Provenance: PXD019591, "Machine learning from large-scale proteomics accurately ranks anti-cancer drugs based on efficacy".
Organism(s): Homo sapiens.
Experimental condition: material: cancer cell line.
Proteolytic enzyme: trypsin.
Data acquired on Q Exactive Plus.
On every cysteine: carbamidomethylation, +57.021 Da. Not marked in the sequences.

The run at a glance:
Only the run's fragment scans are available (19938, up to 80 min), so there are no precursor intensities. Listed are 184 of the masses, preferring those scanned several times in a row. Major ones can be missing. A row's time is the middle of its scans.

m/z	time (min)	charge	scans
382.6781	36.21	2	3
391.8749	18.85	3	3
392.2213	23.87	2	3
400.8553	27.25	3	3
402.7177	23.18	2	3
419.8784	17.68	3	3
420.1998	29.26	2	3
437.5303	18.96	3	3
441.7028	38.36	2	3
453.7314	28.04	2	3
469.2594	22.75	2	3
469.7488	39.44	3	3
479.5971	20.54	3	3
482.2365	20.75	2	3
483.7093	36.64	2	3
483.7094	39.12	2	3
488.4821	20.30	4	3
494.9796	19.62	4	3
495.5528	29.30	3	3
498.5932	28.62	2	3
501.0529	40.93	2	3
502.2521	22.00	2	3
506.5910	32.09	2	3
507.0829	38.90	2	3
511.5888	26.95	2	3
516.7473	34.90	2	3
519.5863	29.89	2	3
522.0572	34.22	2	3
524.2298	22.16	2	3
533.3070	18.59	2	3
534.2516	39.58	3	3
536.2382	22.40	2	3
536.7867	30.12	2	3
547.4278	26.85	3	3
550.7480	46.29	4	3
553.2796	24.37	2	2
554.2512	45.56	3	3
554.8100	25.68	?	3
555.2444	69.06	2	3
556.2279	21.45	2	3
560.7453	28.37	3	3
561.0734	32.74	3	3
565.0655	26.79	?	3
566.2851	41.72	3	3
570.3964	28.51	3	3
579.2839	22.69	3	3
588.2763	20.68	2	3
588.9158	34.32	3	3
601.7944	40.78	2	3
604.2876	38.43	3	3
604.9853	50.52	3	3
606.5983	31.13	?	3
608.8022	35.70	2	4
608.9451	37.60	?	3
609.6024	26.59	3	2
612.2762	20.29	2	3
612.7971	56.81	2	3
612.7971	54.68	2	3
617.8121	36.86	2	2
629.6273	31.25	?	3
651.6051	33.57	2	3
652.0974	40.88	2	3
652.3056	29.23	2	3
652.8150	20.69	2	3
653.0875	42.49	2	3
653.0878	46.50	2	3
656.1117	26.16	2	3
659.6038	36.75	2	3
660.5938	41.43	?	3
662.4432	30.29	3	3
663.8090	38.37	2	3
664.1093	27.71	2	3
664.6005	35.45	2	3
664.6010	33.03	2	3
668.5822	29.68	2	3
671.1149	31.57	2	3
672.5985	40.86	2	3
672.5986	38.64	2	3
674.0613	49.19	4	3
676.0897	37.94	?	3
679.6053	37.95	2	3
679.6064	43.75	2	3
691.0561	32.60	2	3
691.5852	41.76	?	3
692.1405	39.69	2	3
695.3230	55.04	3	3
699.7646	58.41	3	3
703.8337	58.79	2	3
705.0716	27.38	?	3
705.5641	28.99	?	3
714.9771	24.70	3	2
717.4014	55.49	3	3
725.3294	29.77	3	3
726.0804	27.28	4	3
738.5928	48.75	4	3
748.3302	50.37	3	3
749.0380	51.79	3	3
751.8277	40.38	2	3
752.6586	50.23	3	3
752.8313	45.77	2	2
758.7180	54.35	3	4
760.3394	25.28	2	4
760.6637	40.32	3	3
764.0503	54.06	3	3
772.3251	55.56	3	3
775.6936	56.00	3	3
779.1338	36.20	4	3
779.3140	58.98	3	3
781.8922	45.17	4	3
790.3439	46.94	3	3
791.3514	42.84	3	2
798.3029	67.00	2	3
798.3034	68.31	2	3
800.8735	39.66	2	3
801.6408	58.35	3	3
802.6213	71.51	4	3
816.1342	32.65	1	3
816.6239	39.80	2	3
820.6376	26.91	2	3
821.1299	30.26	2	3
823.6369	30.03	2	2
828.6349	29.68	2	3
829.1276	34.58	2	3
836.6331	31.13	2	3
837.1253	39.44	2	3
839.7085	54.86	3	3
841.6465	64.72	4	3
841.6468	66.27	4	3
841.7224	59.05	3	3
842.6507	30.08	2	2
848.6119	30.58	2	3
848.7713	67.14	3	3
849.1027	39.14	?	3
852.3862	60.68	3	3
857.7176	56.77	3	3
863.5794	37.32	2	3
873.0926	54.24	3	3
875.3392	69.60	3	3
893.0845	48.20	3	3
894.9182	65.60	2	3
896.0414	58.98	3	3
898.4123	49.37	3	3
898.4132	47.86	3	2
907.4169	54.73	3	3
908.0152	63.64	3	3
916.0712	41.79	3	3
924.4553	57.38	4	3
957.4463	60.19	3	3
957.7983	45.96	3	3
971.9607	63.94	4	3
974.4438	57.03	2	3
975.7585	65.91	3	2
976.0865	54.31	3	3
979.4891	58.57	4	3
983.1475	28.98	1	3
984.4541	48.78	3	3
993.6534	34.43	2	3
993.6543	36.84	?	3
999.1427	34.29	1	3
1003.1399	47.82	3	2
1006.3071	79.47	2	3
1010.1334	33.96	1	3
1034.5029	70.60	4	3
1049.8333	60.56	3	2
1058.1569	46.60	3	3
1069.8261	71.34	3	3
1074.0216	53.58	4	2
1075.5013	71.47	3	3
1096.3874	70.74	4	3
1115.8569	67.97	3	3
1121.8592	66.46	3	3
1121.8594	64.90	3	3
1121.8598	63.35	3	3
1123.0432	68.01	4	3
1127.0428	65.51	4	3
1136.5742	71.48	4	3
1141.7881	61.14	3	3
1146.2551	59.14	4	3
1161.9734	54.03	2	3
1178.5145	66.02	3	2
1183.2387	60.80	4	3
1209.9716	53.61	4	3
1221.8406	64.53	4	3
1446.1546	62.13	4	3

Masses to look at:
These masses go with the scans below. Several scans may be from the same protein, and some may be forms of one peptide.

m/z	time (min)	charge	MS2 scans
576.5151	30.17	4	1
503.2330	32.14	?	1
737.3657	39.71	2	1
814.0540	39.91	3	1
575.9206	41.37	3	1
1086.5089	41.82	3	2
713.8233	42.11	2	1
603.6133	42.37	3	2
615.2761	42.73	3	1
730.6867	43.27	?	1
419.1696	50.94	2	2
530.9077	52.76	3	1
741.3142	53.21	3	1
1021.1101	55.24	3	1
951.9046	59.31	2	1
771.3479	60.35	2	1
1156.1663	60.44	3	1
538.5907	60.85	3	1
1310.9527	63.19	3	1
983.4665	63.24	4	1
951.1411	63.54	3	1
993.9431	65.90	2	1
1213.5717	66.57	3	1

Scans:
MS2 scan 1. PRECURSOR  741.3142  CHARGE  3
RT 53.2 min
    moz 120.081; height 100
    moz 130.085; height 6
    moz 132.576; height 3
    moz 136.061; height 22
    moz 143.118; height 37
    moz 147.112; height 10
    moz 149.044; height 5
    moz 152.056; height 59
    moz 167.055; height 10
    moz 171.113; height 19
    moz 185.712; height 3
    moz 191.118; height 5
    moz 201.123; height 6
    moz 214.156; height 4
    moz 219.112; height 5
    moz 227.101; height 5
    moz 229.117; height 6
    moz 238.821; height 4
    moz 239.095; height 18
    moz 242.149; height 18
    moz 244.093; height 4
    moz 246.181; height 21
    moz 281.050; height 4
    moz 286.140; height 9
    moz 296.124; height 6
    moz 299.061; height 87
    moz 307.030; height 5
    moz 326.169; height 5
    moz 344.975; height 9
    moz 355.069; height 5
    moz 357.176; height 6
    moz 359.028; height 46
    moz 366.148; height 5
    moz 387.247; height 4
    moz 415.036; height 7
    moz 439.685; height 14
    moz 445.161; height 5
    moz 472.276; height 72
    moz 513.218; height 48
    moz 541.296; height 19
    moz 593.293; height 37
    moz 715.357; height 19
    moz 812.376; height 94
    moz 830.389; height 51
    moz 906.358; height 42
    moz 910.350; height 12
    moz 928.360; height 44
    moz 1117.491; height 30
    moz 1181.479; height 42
ID: FAM(ox)MHGGTGFAGIDSSS(ph)PEVK - 0.90
Fragment annotation: Imm-F = 120.081; y1-NH3+ = 130.085; internal-GI-CO = 143.118; y1+ = 147.112; internal-GI = 171.113; a2+ = 191.118; internal-ID-CO = 201.123; b2+ = 219.112; internal-PE = 227.101; internal-ID = 229.117; internal-AGI = 242.149; y2+ = 246.181; internal-GID = 286.140; internal-PEV = 326.169; internal-AGID = 357.176; b3+ = 366.148; y4+ = 472.276; y5-H3PO4+ = 541.296; y7-H3PO4+ = 715.357; y8-H3PO4+ = 830.389; b9+ = 906.358; y8-H2O+ = 910.350; y8+ = 928.360; b12-CH4SO+ = 1117.491; b12+ = 1181.479

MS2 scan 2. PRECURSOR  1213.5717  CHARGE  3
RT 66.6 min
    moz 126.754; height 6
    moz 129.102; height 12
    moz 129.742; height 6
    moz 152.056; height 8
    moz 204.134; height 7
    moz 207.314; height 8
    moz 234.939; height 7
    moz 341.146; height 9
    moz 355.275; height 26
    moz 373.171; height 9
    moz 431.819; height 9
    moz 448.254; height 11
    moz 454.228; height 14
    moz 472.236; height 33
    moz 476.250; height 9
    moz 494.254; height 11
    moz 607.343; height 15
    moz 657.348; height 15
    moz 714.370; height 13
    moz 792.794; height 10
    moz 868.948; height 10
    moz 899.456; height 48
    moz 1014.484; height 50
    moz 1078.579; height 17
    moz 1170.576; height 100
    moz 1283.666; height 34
ID: EDKVPGPLEIPS(ph)GMEDAGPGADIIGVN(deam)GQGPNLEGK - 0.90
Fragment annotation: y1-H2O+ = 129.102; y2+ = 204.134; internal-DAGP = 341.146; b3+ = 373.171; b4-H2O+ = 454.228; b4+ = 472.236; internal-PGPLEI = 607.343; y6+ = 657.348; y7+ = 714.370; y18++ = 868.948; y9+ = 899.456; y10+ = 1014.484; b10+ = 1078.579; y12+ = 1170.576; y13+ = 1283.666

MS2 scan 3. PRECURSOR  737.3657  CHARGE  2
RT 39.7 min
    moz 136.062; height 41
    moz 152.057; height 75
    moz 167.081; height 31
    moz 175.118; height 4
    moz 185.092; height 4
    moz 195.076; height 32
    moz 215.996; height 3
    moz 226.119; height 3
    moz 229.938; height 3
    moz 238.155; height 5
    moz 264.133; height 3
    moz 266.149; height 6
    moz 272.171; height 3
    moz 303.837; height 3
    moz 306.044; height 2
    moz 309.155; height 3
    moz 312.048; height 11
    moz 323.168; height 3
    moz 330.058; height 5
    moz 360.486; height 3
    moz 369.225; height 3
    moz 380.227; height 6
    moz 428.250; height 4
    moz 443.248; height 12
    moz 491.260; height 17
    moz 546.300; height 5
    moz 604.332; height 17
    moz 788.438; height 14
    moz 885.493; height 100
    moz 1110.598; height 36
ID: VS(ph)PPQPPPPQPPR - 0.99
Fragment annotation: y1+ = 175.118; internal-PQ = 226.119; b3-H3PO4+ = 266.149; y2+ = 272.171; internal-PPQ = 323.168; y3+ = 369.225; y8++ = 443.248; b5-H3PO4+ = 491.260; y11++ = 604.332; y7+ = 788.438; y8+ = 885.493; y10+ = 1110.598

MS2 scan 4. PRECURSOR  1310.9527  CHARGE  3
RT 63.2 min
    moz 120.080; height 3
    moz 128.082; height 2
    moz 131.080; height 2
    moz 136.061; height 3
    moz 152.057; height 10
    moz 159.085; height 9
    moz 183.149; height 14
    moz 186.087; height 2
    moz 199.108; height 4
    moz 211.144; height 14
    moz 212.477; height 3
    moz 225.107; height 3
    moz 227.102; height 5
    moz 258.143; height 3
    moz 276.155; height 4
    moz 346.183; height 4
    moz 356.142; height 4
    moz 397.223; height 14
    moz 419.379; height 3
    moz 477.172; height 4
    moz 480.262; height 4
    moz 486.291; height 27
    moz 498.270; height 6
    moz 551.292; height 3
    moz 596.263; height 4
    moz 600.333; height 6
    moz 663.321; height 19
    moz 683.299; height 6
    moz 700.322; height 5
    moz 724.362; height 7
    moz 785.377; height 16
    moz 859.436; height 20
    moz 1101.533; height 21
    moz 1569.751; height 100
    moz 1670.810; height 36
ID: SAGQENLETLKS(ph)PETQAPLWTPEEINQGAMNPLEK - 0.45; SAGQENLET(ph)LKSPETQAPLWTPEEINQGAMNPLEK - 0.05; SAGQENLETLKSPET(ph)QAPLWTPEEINQGAMNPLEK - 0.05
Fragment annotation under the best match: a2+ = 131.080; internal-PL-CO = 183.149; internal-GQ = 186.087; internal-TP = 199.108; internal-PL = 211.144; internal-PE = 227.102; y2-H2O+ = 258.143; y2+ = 276.155; internal-PEE = 356.142; internal-PLW = 397.223; y4+ = 486.291; internal-PLWT = 498.270; y5+ = 600.333; y12-H2O++ = 663.321; b7-NH3+ = 683.299; b7+ = 700.322; internal-PLWTPE = 724.362; y14++ = 785.377; y8+ = 859.436; y10+ = 1101.533; y14+ = 1569.751; y15+ = 1670.810

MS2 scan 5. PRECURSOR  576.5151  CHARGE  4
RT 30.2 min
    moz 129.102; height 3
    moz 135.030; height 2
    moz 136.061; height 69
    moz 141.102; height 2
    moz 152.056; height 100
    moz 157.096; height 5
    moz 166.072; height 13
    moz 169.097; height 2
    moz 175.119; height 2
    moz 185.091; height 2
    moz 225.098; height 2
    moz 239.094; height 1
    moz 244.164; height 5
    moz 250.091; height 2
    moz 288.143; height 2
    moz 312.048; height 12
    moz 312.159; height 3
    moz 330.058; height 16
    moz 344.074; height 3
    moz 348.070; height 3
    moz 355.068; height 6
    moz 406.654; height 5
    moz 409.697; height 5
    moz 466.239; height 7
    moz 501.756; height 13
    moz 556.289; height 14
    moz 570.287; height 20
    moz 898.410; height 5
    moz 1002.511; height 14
ID: HSASNLHALAHPAPSPGSCS(ph)PK - 0.75; HSASNLHALAHPAPSPGS(ph)CSPK - 0.10
Fragment annotation under the best match: y1-H2O+ = 129.102; y3-H3PO4++ = 157.096; b2+ = 225.098; y2+ = 244.164; y7++ = 406.654; b8++ = 409.697; b9++ = 466.239; b10++ = 501.756; b11++ = 570.287; y9-H3PO4+ = 898.410; b10+ = 1002.511

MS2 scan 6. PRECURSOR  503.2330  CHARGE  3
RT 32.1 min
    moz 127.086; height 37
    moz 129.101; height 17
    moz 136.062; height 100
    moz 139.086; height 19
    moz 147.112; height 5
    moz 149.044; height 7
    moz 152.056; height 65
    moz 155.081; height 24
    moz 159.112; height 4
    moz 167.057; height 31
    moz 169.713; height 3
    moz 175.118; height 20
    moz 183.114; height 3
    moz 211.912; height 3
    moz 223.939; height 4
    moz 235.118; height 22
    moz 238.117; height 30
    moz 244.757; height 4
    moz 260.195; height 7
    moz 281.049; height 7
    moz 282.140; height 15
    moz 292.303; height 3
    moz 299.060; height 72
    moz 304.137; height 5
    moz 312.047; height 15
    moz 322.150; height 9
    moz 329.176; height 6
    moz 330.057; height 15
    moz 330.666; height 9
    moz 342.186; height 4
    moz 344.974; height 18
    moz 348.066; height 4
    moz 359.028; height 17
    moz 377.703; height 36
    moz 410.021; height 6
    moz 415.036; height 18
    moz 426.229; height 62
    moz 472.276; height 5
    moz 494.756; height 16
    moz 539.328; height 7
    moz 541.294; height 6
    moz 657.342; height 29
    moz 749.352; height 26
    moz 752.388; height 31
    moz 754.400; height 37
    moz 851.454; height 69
ID: S(ph)PASPHPPPFTHR - 0.90; SPAS(ph)PHPPPFTHR - 0.10
Fragment annotation under the best match: y1+ = 175.118; b3-H3PO4+ = 238.117; internal-SPH-H2O = 304.137; internal-SPH = 322.150; y5++ = 329.176; y6++ = 377.703; y7++ = 426.229; y8++ = 494.756; y5+ = 657.342; y6+ = 754.400; y7+ = 851.454

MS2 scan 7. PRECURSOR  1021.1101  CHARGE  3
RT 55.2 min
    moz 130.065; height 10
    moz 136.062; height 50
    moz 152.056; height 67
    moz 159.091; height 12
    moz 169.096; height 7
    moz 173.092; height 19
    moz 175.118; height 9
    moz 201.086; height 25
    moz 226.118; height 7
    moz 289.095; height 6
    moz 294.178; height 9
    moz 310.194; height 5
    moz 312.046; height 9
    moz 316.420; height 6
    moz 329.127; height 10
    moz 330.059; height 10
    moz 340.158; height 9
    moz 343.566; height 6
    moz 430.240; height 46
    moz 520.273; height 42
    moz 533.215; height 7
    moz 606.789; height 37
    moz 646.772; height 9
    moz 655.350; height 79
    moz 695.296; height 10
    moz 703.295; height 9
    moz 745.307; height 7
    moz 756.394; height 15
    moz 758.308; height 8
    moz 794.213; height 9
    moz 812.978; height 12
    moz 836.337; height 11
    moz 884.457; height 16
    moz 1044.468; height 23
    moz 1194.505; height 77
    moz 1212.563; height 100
ID: AELGS(ph)WSSQEHLEWEPACQTPQPSAR - 0.35; AELGSWS(ph)SQEHLEWEPACQTPQPSAR - 0.30; AELGSWSS(ph)QEHLEWEPACQTPQPSAR - 0.20
Fragment annotation under the best match: Imm-W = 159.091; internal-PA = 169.096; a2+ = 173.092; y1+ = 175.118; b2+ = 201.086; internal-PQ = 226.118; internal-CQ = 289.095; internal-PAC = 329.127; y4+ = 430.240; y11++ = 606.789; y6+ = 655.350; b12++ = 703.295; y7+ = 756.394; y8+ = 884.457; b11-H3PO4+ = 1194.505; y11+ = 1212.563

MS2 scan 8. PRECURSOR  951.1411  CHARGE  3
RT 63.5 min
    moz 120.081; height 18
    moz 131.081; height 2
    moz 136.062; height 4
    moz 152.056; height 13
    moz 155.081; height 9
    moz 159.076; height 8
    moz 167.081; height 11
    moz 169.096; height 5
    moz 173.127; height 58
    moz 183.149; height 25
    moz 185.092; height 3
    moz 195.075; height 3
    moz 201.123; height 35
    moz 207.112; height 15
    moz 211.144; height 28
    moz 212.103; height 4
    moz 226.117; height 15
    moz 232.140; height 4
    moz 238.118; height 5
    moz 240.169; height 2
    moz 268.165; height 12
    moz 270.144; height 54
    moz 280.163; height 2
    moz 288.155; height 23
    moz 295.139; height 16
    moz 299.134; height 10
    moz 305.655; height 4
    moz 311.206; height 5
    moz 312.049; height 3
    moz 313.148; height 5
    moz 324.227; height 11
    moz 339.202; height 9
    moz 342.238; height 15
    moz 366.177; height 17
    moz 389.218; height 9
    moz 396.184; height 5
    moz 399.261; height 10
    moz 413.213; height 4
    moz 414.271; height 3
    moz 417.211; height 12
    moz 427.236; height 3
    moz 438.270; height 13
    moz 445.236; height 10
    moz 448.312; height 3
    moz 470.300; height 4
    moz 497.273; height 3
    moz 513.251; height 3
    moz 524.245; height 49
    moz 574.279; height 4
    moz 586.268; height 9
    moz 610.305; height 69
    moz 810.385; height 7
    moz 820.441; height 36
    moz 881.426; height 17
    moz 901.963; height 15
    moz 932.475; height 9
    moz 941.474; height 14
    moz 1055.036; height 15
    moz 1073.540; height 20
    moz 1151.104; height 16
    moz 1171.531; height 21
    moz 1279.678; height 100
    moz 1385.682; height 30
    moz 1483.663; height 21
ID: SLSFPILNPALSQPSQPSS(ph)PLPGSHGR - 0.90
Fragment annotation: Imm-F = 120.081; internal-PG = 155.081; internal-PS-H2O = 167.081; internal-PA = 169.096; a2+ = 173.127; internal-PI-CO = 183.149; internal-PS = 185.092; b2+ = 201.123; internal-PI = 211.144; internal-NP = 212.103; internal-QP = 226.117; y2+ = 232.140; internal-LPG = 268.165; b3-H2O+ = 270.144; b3+ = 288.155; internal-SQP-H2O = 295.139; y6++ = 305.655; internal-SQP = 313.148; internal-PIL = 324.227; b4-H2O+ = 417.211; internal-PILN = 438.270; y9-H3PO4++ = 445.236; internal-PALSQ = 497.273; y5+ = 513.251; y11++ = 586.268; y6+ = 610.305; y8+ = 820.441; y19-H3PO4++ = 941.474; y21-H3PO4++ = 1055.036; y11-H3PO4+ = 1073.540; y11+ = 1171.531; y14-H3PO4+ = 1385.682; y14+ = 1483.663

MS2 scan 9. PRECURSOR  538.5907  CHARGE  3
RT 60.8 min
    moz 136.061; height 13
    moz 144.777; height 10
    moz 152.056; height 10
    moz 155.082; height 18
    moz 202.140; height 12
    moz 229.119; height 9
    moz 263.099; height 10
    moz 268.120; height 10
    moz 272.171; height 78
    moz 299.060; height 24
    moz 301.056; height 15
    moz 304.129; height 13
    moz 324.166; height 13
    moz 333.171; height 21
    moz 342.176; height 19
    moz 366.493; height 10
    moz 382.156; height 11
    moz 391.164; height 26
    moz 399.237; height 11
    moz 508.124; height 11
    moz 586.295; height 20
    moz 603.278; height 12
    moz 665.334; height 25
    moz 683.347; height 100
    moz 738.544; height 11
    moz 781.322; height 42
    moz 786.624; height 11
ID: IDFSSIAVPGTSS(ph)PR - 0.80; IDFSSIAVPGTS(ph)SPR - 0.05
Fragment annotation under the best match: internal-PG = 155.082; b2+ = 229.119; y2+ = 272.171; y7-H3PO4++ = 342.176; y7-H2O++ = 382.156; y7++ = 391.164; y6-H3PO4+ = 586.295; y7-H3PO4+ = 683.347; y7+ = 781.322

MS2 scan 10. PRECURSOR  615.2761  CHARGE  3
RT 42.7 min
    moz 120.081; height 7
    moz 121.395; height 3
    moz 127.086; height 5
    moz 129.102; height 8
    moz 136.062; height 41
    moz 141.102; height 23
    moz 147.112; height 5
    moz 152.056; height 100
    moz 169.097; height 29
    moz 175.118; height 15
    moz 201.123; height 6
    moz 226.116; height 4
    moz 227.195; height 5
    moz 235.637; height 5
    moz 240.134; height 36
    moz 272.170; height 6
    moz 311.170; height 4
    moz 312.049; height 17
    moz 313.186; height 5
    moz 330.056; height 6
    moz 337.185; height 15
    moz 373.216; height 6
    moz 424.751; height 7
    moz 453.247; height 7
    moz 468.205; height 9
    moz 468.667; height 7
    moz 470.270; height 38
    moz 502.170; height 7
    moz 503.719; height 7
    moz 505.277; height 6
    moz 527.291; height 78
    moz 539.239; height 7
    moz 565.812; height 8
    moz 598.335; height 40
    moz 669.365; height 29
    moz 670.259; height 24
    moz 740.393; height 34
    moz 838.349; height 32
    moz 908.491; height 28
ID: S(ph)PS(ph)PAPAPAPAAAAGPPTR - 0.99
Fragment annotation: internal-PA-CO = 141.102; internal-PA = 169.097; y1+ = 175.118; internal-AGP = 226.116; y4++ = 235.637; internal-APA = 240.134; internal-APAA = 311.170; internal-PAPA = 337.185; y3+ = 373.216; y4-NH3+ = 453.247; y4+ = 470.270; b5-H3PO4+ = 502.170; internal-PAPAPA = 505.277; y5+ = 527.291; y6+ = 598.335; y7+ = 669.365; b7-H3PO4+ = 670.259; b9-H3PO4+ = 838.349; y10+ = 908.491

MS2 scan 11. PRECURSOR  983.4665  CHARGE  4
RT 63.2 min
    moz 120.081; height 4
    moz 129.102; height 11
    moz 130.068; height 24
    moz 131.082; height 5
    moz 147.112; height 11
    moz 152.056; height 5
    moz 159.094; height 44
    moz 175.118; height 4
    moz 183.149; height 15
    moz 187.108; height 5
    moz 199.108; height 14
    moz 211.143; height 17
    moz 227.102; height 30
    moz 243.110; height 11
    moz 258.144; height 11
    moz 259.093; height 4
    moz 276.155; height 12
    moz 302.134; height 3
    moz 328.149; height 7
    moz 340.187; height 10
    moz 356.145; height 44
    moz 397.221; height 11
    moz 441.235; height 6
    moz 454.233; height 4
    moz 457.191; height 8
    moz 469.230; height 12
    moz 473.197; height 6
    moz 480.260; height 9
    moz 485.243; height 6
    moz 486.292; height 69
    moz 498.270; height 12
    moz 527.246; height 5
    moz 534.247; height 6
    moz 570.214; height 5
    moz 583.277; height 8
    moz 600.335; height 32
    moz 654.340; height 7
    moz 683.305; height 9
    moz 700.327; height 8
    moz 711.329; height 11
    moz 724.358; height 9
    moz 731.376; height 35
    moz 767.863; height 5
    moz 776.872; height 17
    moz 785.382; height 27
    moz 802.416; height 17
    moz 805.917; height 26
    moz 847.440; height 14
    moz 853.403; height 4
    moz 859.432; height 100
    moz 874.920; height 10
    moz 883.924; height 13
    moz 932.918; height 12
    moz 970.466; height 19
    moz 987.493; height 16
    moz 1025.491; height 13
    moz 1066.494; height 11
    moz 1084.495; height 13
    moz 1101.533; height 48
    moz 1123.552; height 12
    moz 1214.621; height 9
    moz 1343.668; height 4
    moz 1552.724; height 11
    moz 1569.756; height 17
ID: SAGQENLETLKS(ph)PETQAPLWTPEEINQGAMNPLEK - 0.65; SAGQENLET(ph)LKSPETQAPLWTPEEINQGAMNPLEK - 0.15; SAGQENLETLKSPET(ph)QAPLWTPEEINQGAMNPLEK - 0.10
Fragment annotation under the best match: y1-H2O+ = 129.102; y2-NH3++ = 130.068; a2+ = 131.082; y1+ = 147.112; Imm-W = 159.094; internal-PL-CO = 183.149; internal-TP = 199.108; internal-PL = 211.143; internal-PE = 227.102; internal-NQ = 243.110; y2-H2O+ = 258.144; internal-EE = 259.093; y2+ = 276.155; internal-PET = 328.149; internal-PLE = 340.187; internal-PEE = 356.145; internal-PLW = 397.221; internal-TPEE = 457.191; internal-PEEI = 469.230; b5+ = 473.197; y9-H2O++ = 485.243; y4+ = 486.292; internal-PLWT = 498.270; internal-PETQA = 527.246; b6-NH3+ = 570.214; y5+ = 600.335; b7-NH3+ = 683.305; b7+ = 700.327; internal-PEEINQ = 711.329; y6+ = 731.376; y14-NH3++ = 776.872; y14++ = 785.382; y7+ = 802.416; y8+ = 859.432; b17-H3PO4++ = 883.924; b17++ = 932.918; y9-NH3+ = 970.466; y9+ = 987.493; b10-H2O+ = 1025.491; y10+ = 1101.533; y11+ = 1214.621; y12+ = 1343.668; y14-NH3+ = 1552.724; y14+ = 1569.756

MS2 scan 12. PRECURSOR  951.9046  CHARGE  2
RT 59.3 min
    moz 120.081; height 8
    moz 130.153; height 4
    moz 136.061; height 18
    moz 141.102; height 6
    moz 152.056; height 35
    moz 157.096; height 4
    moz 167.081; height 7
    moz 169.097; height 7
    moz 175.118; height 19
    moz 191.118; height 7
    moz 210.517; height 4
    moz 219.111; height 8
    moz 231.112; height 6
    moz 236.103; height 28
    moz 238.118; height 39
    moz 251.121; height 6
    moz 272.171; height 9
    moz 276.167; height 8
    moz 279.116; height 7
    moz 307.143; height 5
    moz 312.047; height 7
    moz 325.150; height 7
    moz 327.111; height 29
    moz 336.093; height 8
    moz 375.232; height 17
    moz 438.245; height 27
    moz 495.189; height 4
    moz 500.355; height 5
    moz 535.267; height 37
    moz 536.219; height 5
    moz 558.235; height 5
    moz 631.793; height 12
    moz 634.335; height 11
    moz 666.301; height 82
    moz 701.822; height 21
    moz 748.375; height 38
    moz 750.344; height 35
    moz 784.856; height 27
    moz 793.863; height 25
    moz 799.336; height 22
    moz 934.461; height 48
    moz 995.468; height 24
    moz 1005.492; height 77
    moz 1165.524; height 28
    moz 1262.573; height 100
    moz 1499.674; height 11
ID: AFSPAS(ph)PCAWNVCVTR - 0.99
Fragment annotation: Imm-F = 120.081; internal-PA-CO = 141.102; internal-PA = 169.097; y1+ = 175.118; a2+ = 191.118; b2+ = 219.111; y2+ = 276.167; internal-PAS(ph) = 336.093; y3+ = 375.232; y4+ = 535.267; y10++ = 631.793; y5+ = 634.335; y11-H3PO4++ = 666.301; y12-H3PO4++ = 701.822; y6+ = 748.375; y13-H3PO4++ = 750.344; y14-H3PO4++ = 793.863; y13++ = 799.336; y7+ = 934.461; y8+ = 1005.492; y9+ = 1165.524; y10+ = 1262.573; y13-H3PO4+ = 1499.674

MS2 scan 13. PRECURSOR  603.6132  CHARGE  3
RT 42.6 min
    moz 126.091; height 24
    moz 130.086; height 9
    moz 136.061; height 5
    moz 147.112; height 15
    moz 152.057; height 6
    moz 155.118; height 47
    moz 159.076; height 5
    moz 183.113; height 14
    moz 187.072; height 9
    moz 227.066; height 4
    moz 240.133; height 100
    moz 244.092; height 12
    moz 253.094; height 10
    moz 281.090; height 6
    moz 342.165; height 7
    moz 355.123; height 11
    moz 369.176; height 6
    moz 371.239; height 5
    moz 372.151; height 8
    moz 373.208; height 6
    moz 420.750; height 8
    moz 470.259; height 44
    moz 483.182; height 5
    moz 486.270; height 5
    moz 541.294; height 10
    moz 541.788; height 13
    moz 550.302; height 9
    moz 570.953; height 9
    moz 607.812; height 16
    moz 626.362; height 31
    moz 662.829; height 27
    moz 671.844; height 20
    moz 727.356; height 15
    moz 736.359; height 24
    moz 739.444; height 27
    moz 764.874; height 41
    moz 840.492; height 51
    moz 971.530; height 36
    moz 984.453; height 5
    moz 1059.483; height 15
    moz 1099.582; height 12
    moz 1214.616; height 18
ID: S(ph)LGEQDQMTLRPPEK - 0.99
Fragment annotation: y1-NH3+ = 130.086; y1+ = 147.112; internal-GE-CO = 159.076; b2-H3PO4+ = 183.113; internal-GE = 187.072; b3-H3PO4+ = 240.133; internal-QD = 244.092; a2+ = 253.094; b2+ = 281.090; b4-H3PO4+ = 369.176; internal-TLR = 371.239; internal-QDQ = 372.151; y3+ = 373.208; y7++ = 420.750; y4+ = 470.259; y8++ = 486.270; y9-H2O++ = 541.294; y9-NH3++ = 541.788; y9++ = 550.302; prec-H3PO4+++ = 570.953; y10++ = 607.812; y5+ = 626.362; y11++ = 671.844; y12-H2O++ = 727.356; y12++ = 736.359; y6+ = 739.444; y13++ = 764.874; y7+ = 840.492; y8+ = 971.530; y9+ = 1099.582; y10+ = 1214.616

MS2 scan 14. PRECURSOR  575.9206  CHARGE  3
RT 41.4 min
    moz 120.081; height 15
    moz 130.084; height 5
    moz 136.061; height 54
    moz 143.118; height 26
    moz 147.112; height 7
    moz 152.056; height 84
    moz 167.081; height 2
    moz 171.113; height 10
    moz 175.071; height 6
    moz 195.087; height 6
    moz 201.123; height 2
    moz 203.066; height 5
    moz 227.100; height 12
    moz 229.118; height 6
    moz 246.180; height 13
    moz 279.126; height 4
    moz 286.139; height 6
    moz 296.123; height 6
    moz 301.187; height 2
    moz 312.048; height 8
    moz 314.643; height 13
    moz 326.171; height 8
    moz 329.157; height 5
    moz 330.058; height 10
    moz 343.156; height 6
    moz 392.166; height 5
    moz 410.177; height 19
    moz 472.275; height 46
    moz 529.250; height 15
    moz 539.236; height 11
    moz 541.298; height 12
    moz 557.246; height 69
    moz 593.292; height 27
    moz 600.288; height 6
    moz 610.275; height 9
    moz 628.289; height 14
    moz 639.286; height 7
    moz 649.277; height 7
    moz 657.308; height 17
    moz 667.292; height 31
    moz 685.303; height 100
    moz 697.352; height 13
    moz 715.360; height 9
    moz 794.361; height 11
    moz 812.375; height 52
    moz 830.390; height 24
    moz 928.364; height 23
Against scan 1, this peptide measures about 496.18 Da lighter. The peaks in common include that scan's y1+, y2+, y4+ and y8+. Moved by the same mass: scan 1's b9+ to 410.177 (b5+ here), b12+ to 685.303 (b8+ here).
ID: HGGTGFAGIDSSS(ph)PEVK - 0.85; HGGTGFAGIDS(ph)SSPEVK - 0.05; HGGTGFAGIDSS(ph)SPEVK - 0.05
Fragment annotation under the best match: Imm-F = 120.081; y1-NH3+ = 130.084; internal-GI-CO = 143.118; y1+ = 147.112; internal-GI = 171.113; internal-SS = 175.071; b2+ = 195.087; internal-ID-CO = 201.123; internal-DS = 203.066; internal-PE = 227.100; internal-ID = 229.118; y2+ = 246.180; b6++ = 279.126; internal-GID = 286.139; b7++ = 314.643; internal-PEV = 326.171; b8++ = 343.156; b5-H2O+ = 392.166; b5+ = 410.177; y4+ = 472.275; a6+ = 529.250; b6-H2O+ = 539.236; y5-H3PO4+ = 541.298; b6+ = 557.246; a7+ = 600.288; b7-H2O+ = 610.275; b7+ = 628.289; a8+ = 657.308; b8-H2O+ = 667.292; b8+ = 685.303; y7-H3PO4+ = 715.360; y8-H3PO4+ = 830.390; y8+ = 928.364

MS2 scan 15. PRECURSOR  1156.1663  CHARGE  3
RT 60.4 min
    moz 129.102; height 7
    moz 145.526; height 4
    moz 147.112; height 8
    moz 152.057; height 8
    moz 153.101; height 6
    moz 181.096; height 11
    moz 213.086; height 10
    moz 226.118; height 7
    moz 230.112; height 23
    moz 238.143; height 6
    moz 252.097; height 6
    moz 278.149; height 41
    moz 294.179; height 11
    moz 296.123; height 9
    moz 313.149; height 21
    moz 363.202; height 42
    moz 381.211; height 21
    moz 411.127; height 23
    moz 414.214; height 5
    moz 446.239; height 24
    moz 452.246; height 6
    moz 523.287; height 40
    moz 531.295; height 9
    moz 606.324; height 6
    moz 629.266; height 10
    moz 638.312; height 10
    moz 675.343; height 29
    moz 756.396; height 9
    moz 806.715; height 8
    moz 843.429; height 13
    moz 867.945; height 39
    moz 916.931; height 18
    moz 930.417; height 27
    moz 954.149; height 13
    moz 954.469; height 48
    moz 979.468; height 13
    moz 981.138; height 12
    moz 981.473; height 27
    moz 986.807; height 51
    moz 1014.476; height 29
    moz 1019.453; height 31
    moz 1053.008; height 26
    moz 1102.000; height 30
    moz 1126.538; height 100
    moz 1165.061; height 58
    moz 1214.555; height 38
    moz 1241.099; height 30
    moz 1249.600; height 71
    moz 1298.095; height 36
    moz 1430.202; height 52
ID: TQT(ph)PPVS(ph)PAPQPTEERLPSS(ph)PVYEDAASFK - 0.65; TQT(ph)PPVS(ph)PAPQPTEERLPS(ph)SPVYEDAASFK - 0.15; TQT(ph)PPVS(ph)PAPQPT(ph)EERLPSSPVYEDAASFK - 0.10
Fragment annotation under the best match: y1-H2O+ = 129.102; y1+ = 147.112; b2-NH3+ = 213.086; internal-PQ = 226.118; b2+ = 230.112; y2+ = 294.179; b3-H3PO4+ = 313.149; y3-H2O+ = 363.202; y3+ = 381.211; b3+ = 411.127; y4+ = 452.246; y5+ = 523.287; b6-H3PO4+ = 606.324; internal-PPVS(ph)PA = 629.266; y6+ = 638.312; y8+ = 930.417; y27+++ = 1019.453; y19-H3PO4++ = 1053.008; y19++ = 1102.000; y10+ = 1126.538; y21++ = 1214.555; y23-H3PO4++ = 1249.600

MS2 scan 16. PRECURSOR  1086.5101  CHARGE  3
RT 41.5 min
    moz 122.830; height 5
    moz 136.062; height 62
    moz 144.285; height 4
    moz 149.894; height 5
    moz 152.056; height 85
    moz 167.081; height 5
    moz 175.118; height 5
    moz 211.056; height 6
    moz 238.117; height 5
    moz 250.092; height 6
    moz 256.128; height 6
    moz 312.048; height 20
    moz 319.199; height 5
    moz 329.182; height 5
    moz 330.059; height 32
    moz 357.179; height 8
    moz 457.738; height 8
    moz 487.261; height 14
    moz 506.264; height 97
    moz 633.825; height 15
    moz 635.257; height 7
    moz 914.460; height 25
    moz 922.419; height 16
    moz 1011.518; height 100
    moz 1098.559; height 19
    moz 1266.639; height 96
ID: VESGDPSLHPPPS(ph)PGTPSATPASPPASATPSQR - 0.25; VESGDPSLHPPPSPGT(ph)PSATPASPPASATPSQR - 0.15; VESGDPSLHPPPSPGTPSAT(ph)PASPPASATPSQR - 0.10; VESGDPSLHPPPSPGTPS(ph)ATPASPPASATPSQR - 0.05
Fragment annotation under the best match: y1+ = 175.118; internal-PGT-H2O = 238.117; internal-PGT = 256.128; internal-TPSA = 357.179; y9++ = 457.738; y4+ = 487.261; y10++ = 506.264; y13++ = 633.825; y9+ = 914.460; b9+ = 922.419; y10+ = 1011.518; y11+ = 1098.559; y13+ = 1266.639

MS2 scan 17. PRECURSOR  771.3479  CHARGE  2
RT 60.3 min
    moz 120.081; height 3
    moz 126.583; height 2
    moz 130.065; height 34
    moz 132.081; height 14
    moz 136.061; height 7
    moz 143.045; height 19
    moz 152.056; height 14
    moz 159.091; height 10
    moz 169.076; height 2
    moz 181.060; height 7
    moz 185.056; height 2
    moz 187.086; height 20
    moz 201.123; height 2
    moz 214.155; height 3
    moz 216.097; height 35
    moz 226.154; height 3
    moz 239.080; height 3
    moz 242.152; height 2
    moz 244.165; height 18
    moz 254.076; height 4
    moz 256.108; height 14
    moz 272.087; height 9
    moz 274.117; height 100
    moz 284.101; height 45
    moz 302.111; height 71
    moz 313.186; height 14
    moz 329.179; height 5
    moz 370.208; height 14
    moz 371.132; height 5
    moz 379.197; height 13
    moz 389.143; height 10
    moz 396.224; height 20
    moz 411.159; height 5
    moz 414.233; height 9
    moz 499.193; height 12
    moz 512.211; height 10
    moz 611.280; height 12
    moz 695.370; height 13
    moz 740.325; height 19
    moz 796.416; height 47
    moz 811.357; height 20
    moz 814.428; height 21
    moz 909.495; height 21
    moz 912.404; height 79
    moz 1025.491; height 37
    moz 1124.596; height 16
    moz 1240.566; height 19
ID: DWSQITAEVTS(ph)PK - 0.99
Fragment annotation: Imm-W = 159.091; internal-VT = 201.123; internal-SQ = 216.097; y2-H2O+ = 226.154; y2+ = 244.165; a2+ = 274.117; b2-H2O+ = 284.101; b2+ = 302.111; y3-H3PO4+ = 313.186; internal-SQI = 329.179; b3-H2O+ = 371.132; b3+ = 389.143; y3+ = 411.159; y4-H3PO4+ = 414.233; b4-H2O+ = 499.193; y4+ = 512.211; y5+ = 611.280; y6+ = 740.325; y7+ = 811.357; y8-H3PO4+ = 814.428; y8+ = 912.404; y9+ = 1025.491; y11+ = 1240.566

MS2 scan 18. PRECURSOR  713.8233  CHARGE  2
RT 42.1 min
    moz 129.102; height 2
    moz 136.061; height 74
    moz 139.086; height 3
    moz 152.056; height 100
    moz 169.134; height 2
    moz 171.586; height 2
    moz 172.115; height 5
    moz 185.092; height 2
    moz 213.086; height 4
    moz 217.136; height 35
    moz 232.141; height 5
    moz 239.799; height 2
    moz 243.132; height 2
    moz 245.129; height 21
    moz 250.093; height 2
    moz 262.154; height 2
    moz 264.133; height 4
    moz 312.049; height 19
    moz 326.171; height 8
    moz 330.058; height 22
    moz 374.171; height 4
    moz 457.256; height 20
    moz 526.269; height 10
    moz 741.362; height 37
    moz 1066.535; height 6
ID: MLETLSQS(ph)PQGR - 0.45
Fragment annotation: a2+ = 217.136; y2+ = 232.141; b2+ = 245.129; b3+ = 374.171; y4+ = 457.256; y5-H3PO4+ = 526.269; y7-H3PO4+ = 741.362

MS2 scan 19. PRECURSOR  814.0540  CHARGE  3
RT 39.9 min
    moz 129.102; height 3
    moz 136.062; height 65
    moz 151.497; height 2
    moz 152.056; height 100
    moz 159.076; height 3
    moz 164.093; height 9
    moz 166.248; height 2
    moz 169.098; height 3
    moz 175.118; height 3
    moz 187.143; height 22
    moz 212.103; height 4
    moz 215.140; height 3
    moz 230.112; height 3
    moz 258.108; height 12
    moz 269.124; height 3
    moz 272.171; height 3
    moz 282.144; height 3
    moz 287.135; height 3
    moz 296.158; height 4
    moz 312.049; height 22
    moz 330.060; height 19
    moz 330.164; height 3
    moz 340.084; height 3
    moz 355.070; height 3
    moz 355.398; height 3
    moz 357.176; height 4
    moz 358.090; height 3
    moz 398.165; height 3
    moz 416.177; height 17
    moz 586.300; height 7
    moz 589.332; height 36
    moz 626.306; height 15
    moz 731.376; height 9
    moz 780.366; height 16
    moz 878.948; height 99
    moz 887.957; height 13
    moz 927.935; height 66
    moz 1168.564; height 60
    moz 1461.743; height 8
ID: GTQEVAPPTPLT(ph)PTSHTANTSPR - 0.85
Fragment annotation: b2+ = 159.076; internal-AP = 169.098; y1+ = 175.118; internal-TQ-H2O = 212.103; internal-TQ = 230.112; internal-QE = 258.108; b3-H2O+ = 269.124; y2+ = 272.171; b3+ = 287.135; internal-PPT = 296.158; internal-QEV = 357.176; b4-H2O+ = 398.165; b4+ = 416.177; y12-H3PO4++ = 626.306; y14-H3PO4++ = 731.376; y14++ = 780.366; y17-H3PO4++ = 878.948; y17++ = 927.935; y11+ = 1168.564; y14-H3PO4+ = 1461.743

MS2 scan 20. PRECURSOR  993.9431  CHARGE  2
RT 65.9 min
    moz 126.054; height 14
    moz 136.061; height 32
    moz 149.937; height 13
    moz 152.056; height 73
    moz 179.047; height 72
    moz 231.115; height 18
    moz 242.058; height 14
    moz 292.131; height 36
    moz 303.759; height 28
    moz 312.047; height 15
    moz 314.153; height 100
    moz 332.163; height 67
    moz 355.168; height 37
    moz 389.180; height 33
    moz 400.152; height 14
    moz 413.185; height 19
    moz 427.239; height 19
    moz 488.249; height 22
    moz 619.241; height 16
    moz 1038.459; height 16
ID: VMTIPYQPM(ox)PASS(ph)PVIC - 0.60; VMTIPYQPM(ox)PAS(ph)SPVIC - 0.15; VMTIPY(ph)QPM(ox)PASSPVIC - 0.10
Fragment annotation under the best match: y1+ = 179.047; b2+ = 231.115; y2+ = 292.131; b3-H2O+ = 314.153; b3+ = 332.163; internal-PYQ = 389.180; internal-PM(ox)PA = 413.185; b4-H2O+ = 427.239; y4+ = 488.249; internal-PASS(ph)PV = 619.241

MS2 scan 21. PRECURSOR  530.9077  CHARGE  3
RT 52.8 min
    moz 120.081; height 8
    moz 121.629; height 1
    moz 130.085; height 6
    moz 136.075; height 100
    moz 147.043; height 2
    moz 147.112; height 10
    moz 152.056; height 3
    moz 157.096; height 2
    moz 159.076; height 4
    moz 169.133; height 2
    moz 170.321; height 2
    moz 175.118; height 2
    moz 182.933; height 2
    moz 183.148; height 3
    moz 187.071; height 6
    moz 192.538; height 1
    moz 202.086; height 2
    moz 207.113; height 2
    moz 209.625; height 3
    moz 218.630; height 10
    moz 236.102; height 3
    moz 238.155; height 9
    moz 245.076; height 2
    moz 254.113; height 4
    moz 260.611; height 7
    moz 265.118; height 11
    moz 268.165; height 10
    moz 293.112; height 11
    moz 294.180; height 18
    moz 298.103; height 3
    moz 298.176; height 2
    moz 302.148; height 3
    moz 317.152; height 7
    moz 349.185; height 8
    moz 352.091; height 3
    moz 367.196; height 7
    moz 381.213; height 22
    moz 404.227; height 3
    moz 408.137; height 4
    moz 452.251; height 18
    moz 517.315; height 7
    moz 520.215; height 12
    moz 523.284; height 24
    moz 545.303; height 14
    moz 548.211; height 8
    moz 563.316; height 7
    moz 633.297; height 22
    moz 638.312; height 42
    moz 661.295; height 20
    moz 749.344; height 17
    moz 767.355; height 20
ID: LPSS(ph)PVYEDAASFK - 0.90; LPS(ph)SPVYEDAASFK - 0.05
Fragment annotation under the best match: Imm-F = 120.081; y1-NH3+ = 130.085; Imm-Y = 136.075; y1+ = 147.112; internal-AS = 159.076; a2+ = 183.148; internal-DA = 187.071; internal-ED = 245.076; internal-YE-CO = 265.118; internal-YE = 293.112; y2+ = 294.180; b3+ = 298.176; internal-PSS(ph) = 352.091; b4-H3PO4+ = 367.196; y3+ = 381.213; internal-YED = 408.137; y4+ = 452.251; y5+ = 523.284; internal-PSS(ph)PV = 548.211; b6-H3PO4+ = 563.316; a6+ = 633.297; y6+ = 638.312; b6+ = 661.295; y7-H2O+ = 749.344; y7+ = 767.355

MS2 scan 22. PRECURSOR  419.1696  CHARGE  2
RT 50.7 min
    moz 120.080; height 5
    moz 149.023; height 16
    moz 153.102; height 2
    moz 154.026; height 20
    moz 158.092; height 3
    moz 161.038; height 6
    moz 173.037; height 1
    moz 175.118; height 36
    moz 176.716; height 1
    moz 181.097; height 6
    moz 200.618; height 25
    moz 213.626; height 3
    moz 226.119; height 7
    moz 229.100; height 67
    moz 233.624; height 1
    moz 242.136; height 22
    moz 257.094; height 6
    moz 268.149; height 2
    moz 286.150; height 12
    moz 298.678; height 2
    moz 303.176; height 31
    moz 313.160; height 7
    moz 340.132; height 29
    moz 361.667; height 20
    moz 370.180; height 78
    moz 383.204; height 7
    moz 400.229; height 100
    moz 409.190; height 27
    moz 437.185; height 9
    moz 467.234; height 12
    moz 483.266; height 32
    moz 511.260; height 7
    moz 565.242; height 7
ID: not identified

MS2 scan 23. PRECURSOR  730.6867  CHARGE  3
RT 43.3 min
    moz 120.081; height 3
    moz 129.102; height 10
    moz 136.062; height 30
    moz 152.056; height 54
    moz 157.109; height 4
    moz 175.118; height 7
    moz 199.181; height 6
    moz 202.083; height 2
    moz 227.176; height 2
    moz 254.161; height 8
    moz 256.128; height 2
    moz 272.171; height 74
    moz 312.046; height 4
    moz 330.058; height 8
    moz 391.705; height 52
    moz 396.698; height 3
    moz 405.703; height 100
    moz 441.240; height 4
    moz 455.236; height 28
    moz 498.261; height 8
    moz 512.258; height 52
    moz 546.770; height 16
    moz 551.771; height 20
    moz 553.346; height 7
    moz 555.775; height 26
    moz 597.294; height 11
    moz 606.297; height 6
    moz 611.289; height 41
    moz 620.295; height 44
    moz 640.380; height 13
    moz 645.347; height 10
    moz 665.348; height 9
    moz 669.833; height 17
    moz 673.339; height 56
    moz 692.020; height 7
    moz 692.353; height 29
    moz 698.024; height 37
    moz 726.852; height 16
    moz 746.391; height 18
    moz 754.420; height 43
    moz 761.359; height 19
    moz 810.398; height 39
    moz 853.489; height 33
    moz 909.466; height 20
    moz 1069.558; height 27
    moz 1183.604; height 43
ID: RPGQSFHVNSEVNSVLS(ph)PR - 0.95
Fragment annotation: Imm-F = 120.081; y1-H2O+ = 157.109; y1+ = 175.118; internal-NS = 202.083; b2+ = 254.161; y2+ = 272.171; b7-H2O++ = 396.698; b7++ = 405.703; b8++ = 455.236; b9++ = 512.258; b10-H2O++ = 546.770; y5-H3PO4+ = 553.346; b10++ = 555.775; b11-H2O++ = 611.289; b11++ = 620.295; y6-H3PO4+ = 640.380; a6+ = 645.347; b12++ = 669.833; b6+ = 673.339; prec-H3PO4+++ = 698.024; b13++ = 726.852; y7-H3PO4+ = 754.420; b14-H2O++ = 761.359; b7+ = 810.398; y8-H3PO4+ = 853.489; b8+ = 909.466; y10-H3PO4+ = 1069.558; y11-H3PO4+ = 1183.604

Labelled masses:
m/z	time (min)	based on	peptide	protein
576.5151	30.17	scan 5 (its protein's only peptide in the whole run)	HSASNLHALAHPAPSPGSCS(ph)PK (site uncertain)	ZFP36L2 (rests on one peptide)
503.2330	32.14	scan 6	S(ph)PASPHPPPFTHR (site uncertain)	CPEB4
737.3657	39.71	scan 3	VS(ph)PPQPPPPQPPR	SF1
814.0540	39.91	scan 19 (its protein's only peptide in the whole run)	GTQEVAPPTPLT(ph)PTSHTANTSPR	CSNK1D (rests on one peptide)
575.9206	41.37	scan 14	HGGTGFAGIDSSS(ph)PEVK (site uncertain)	PCBP1
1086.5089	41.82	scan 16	VESGDPSLHPPPS(ph)PGTPSATPASPPASATPSQR (only a guess)	TPRN, if the peptide is right
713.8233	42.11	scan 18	MLETLSQS(ph)PQGR (only a guess)	PCBP1, if the peptide is right
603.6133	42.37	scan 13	S(ph)LGEQDQMTLRPPEK	NES
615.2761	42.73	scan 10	S(ph)PS(ph)PAPAPAPAAAAGPPTR	SCAF1
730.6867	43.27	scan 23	RPGQSFHVNSEVNSVLS(ph)PR	PUM1
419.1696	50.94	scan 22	not assigned	-
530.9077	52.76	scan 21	LPSS(ph)PVYEDAASFK (site uncertain)	CTTN
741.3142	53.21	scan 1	FAM(ox)MHGGTGFAGIDSSS(ph)PEVK	PCBP1
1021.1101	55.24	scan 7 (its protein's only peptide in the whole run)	AELGS(ph)WSSQEHLEWEPACQTPQPSAR (site uncertain)	KIFC3 (rests on one peptide)
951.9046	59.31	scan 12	AFSPAS(ph)PCAWNVCVTR	PPP6R2 (or a close relative)
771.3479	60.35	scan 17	DWSQITAEVTS(ph)PK	VIL1
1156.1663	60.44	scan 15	TQT(ph)PPVS(ph)PAPQPTEERLPSS(ph)PVYEDAASFK (site uncertain)	CTTN
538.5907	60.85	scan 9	IDFSSIAVPGTSS(ph)PR (site uncertain)	DDI2
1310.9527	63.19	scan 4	SAGQENLETLKS(ph)PETQAPLWTPEEINQGAMNPLEK (only a guess)	NES, if the peptide is right
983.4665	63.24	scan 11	SAGQENLETLKS(ph)PETQAPLWTPEEINQGAMNPLEK (site uncertain)	NES
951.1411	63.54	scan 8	SLSFPILNPALSQPSQPSS(ph)PLPGSHGR	RNF214
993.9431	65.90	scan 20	VMTIPYQPM(ox)PASS(ph)PVIC (site uncertain)	PCBP1
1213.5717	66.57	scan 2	EDKVPGPLEIPS(ph)GMEDAGPGADIIGVN(deam)GQGPNLEGK	NES

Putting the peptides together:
- Scans 1, 14 and 20: 3 peptides of Poly(rC)-binding protein 1 (PCBP1, Q15365). These scans cover residues 178-194 and 248-268 of its 356 residues. Scan 18 may belong here too.
- Scans 2, 11 and 13: 3 peptides of Nestin (NES, P48681). These scans cover residues 768-782, 831-865 and 1510-1545 of its 1621 residues. Scan 4 may belong here too.
- Scans 15 and 21: 2 peptides of Src substrate cortactin (CTTN, Q14247). These scans cover residues 399-428 of its 550 residues.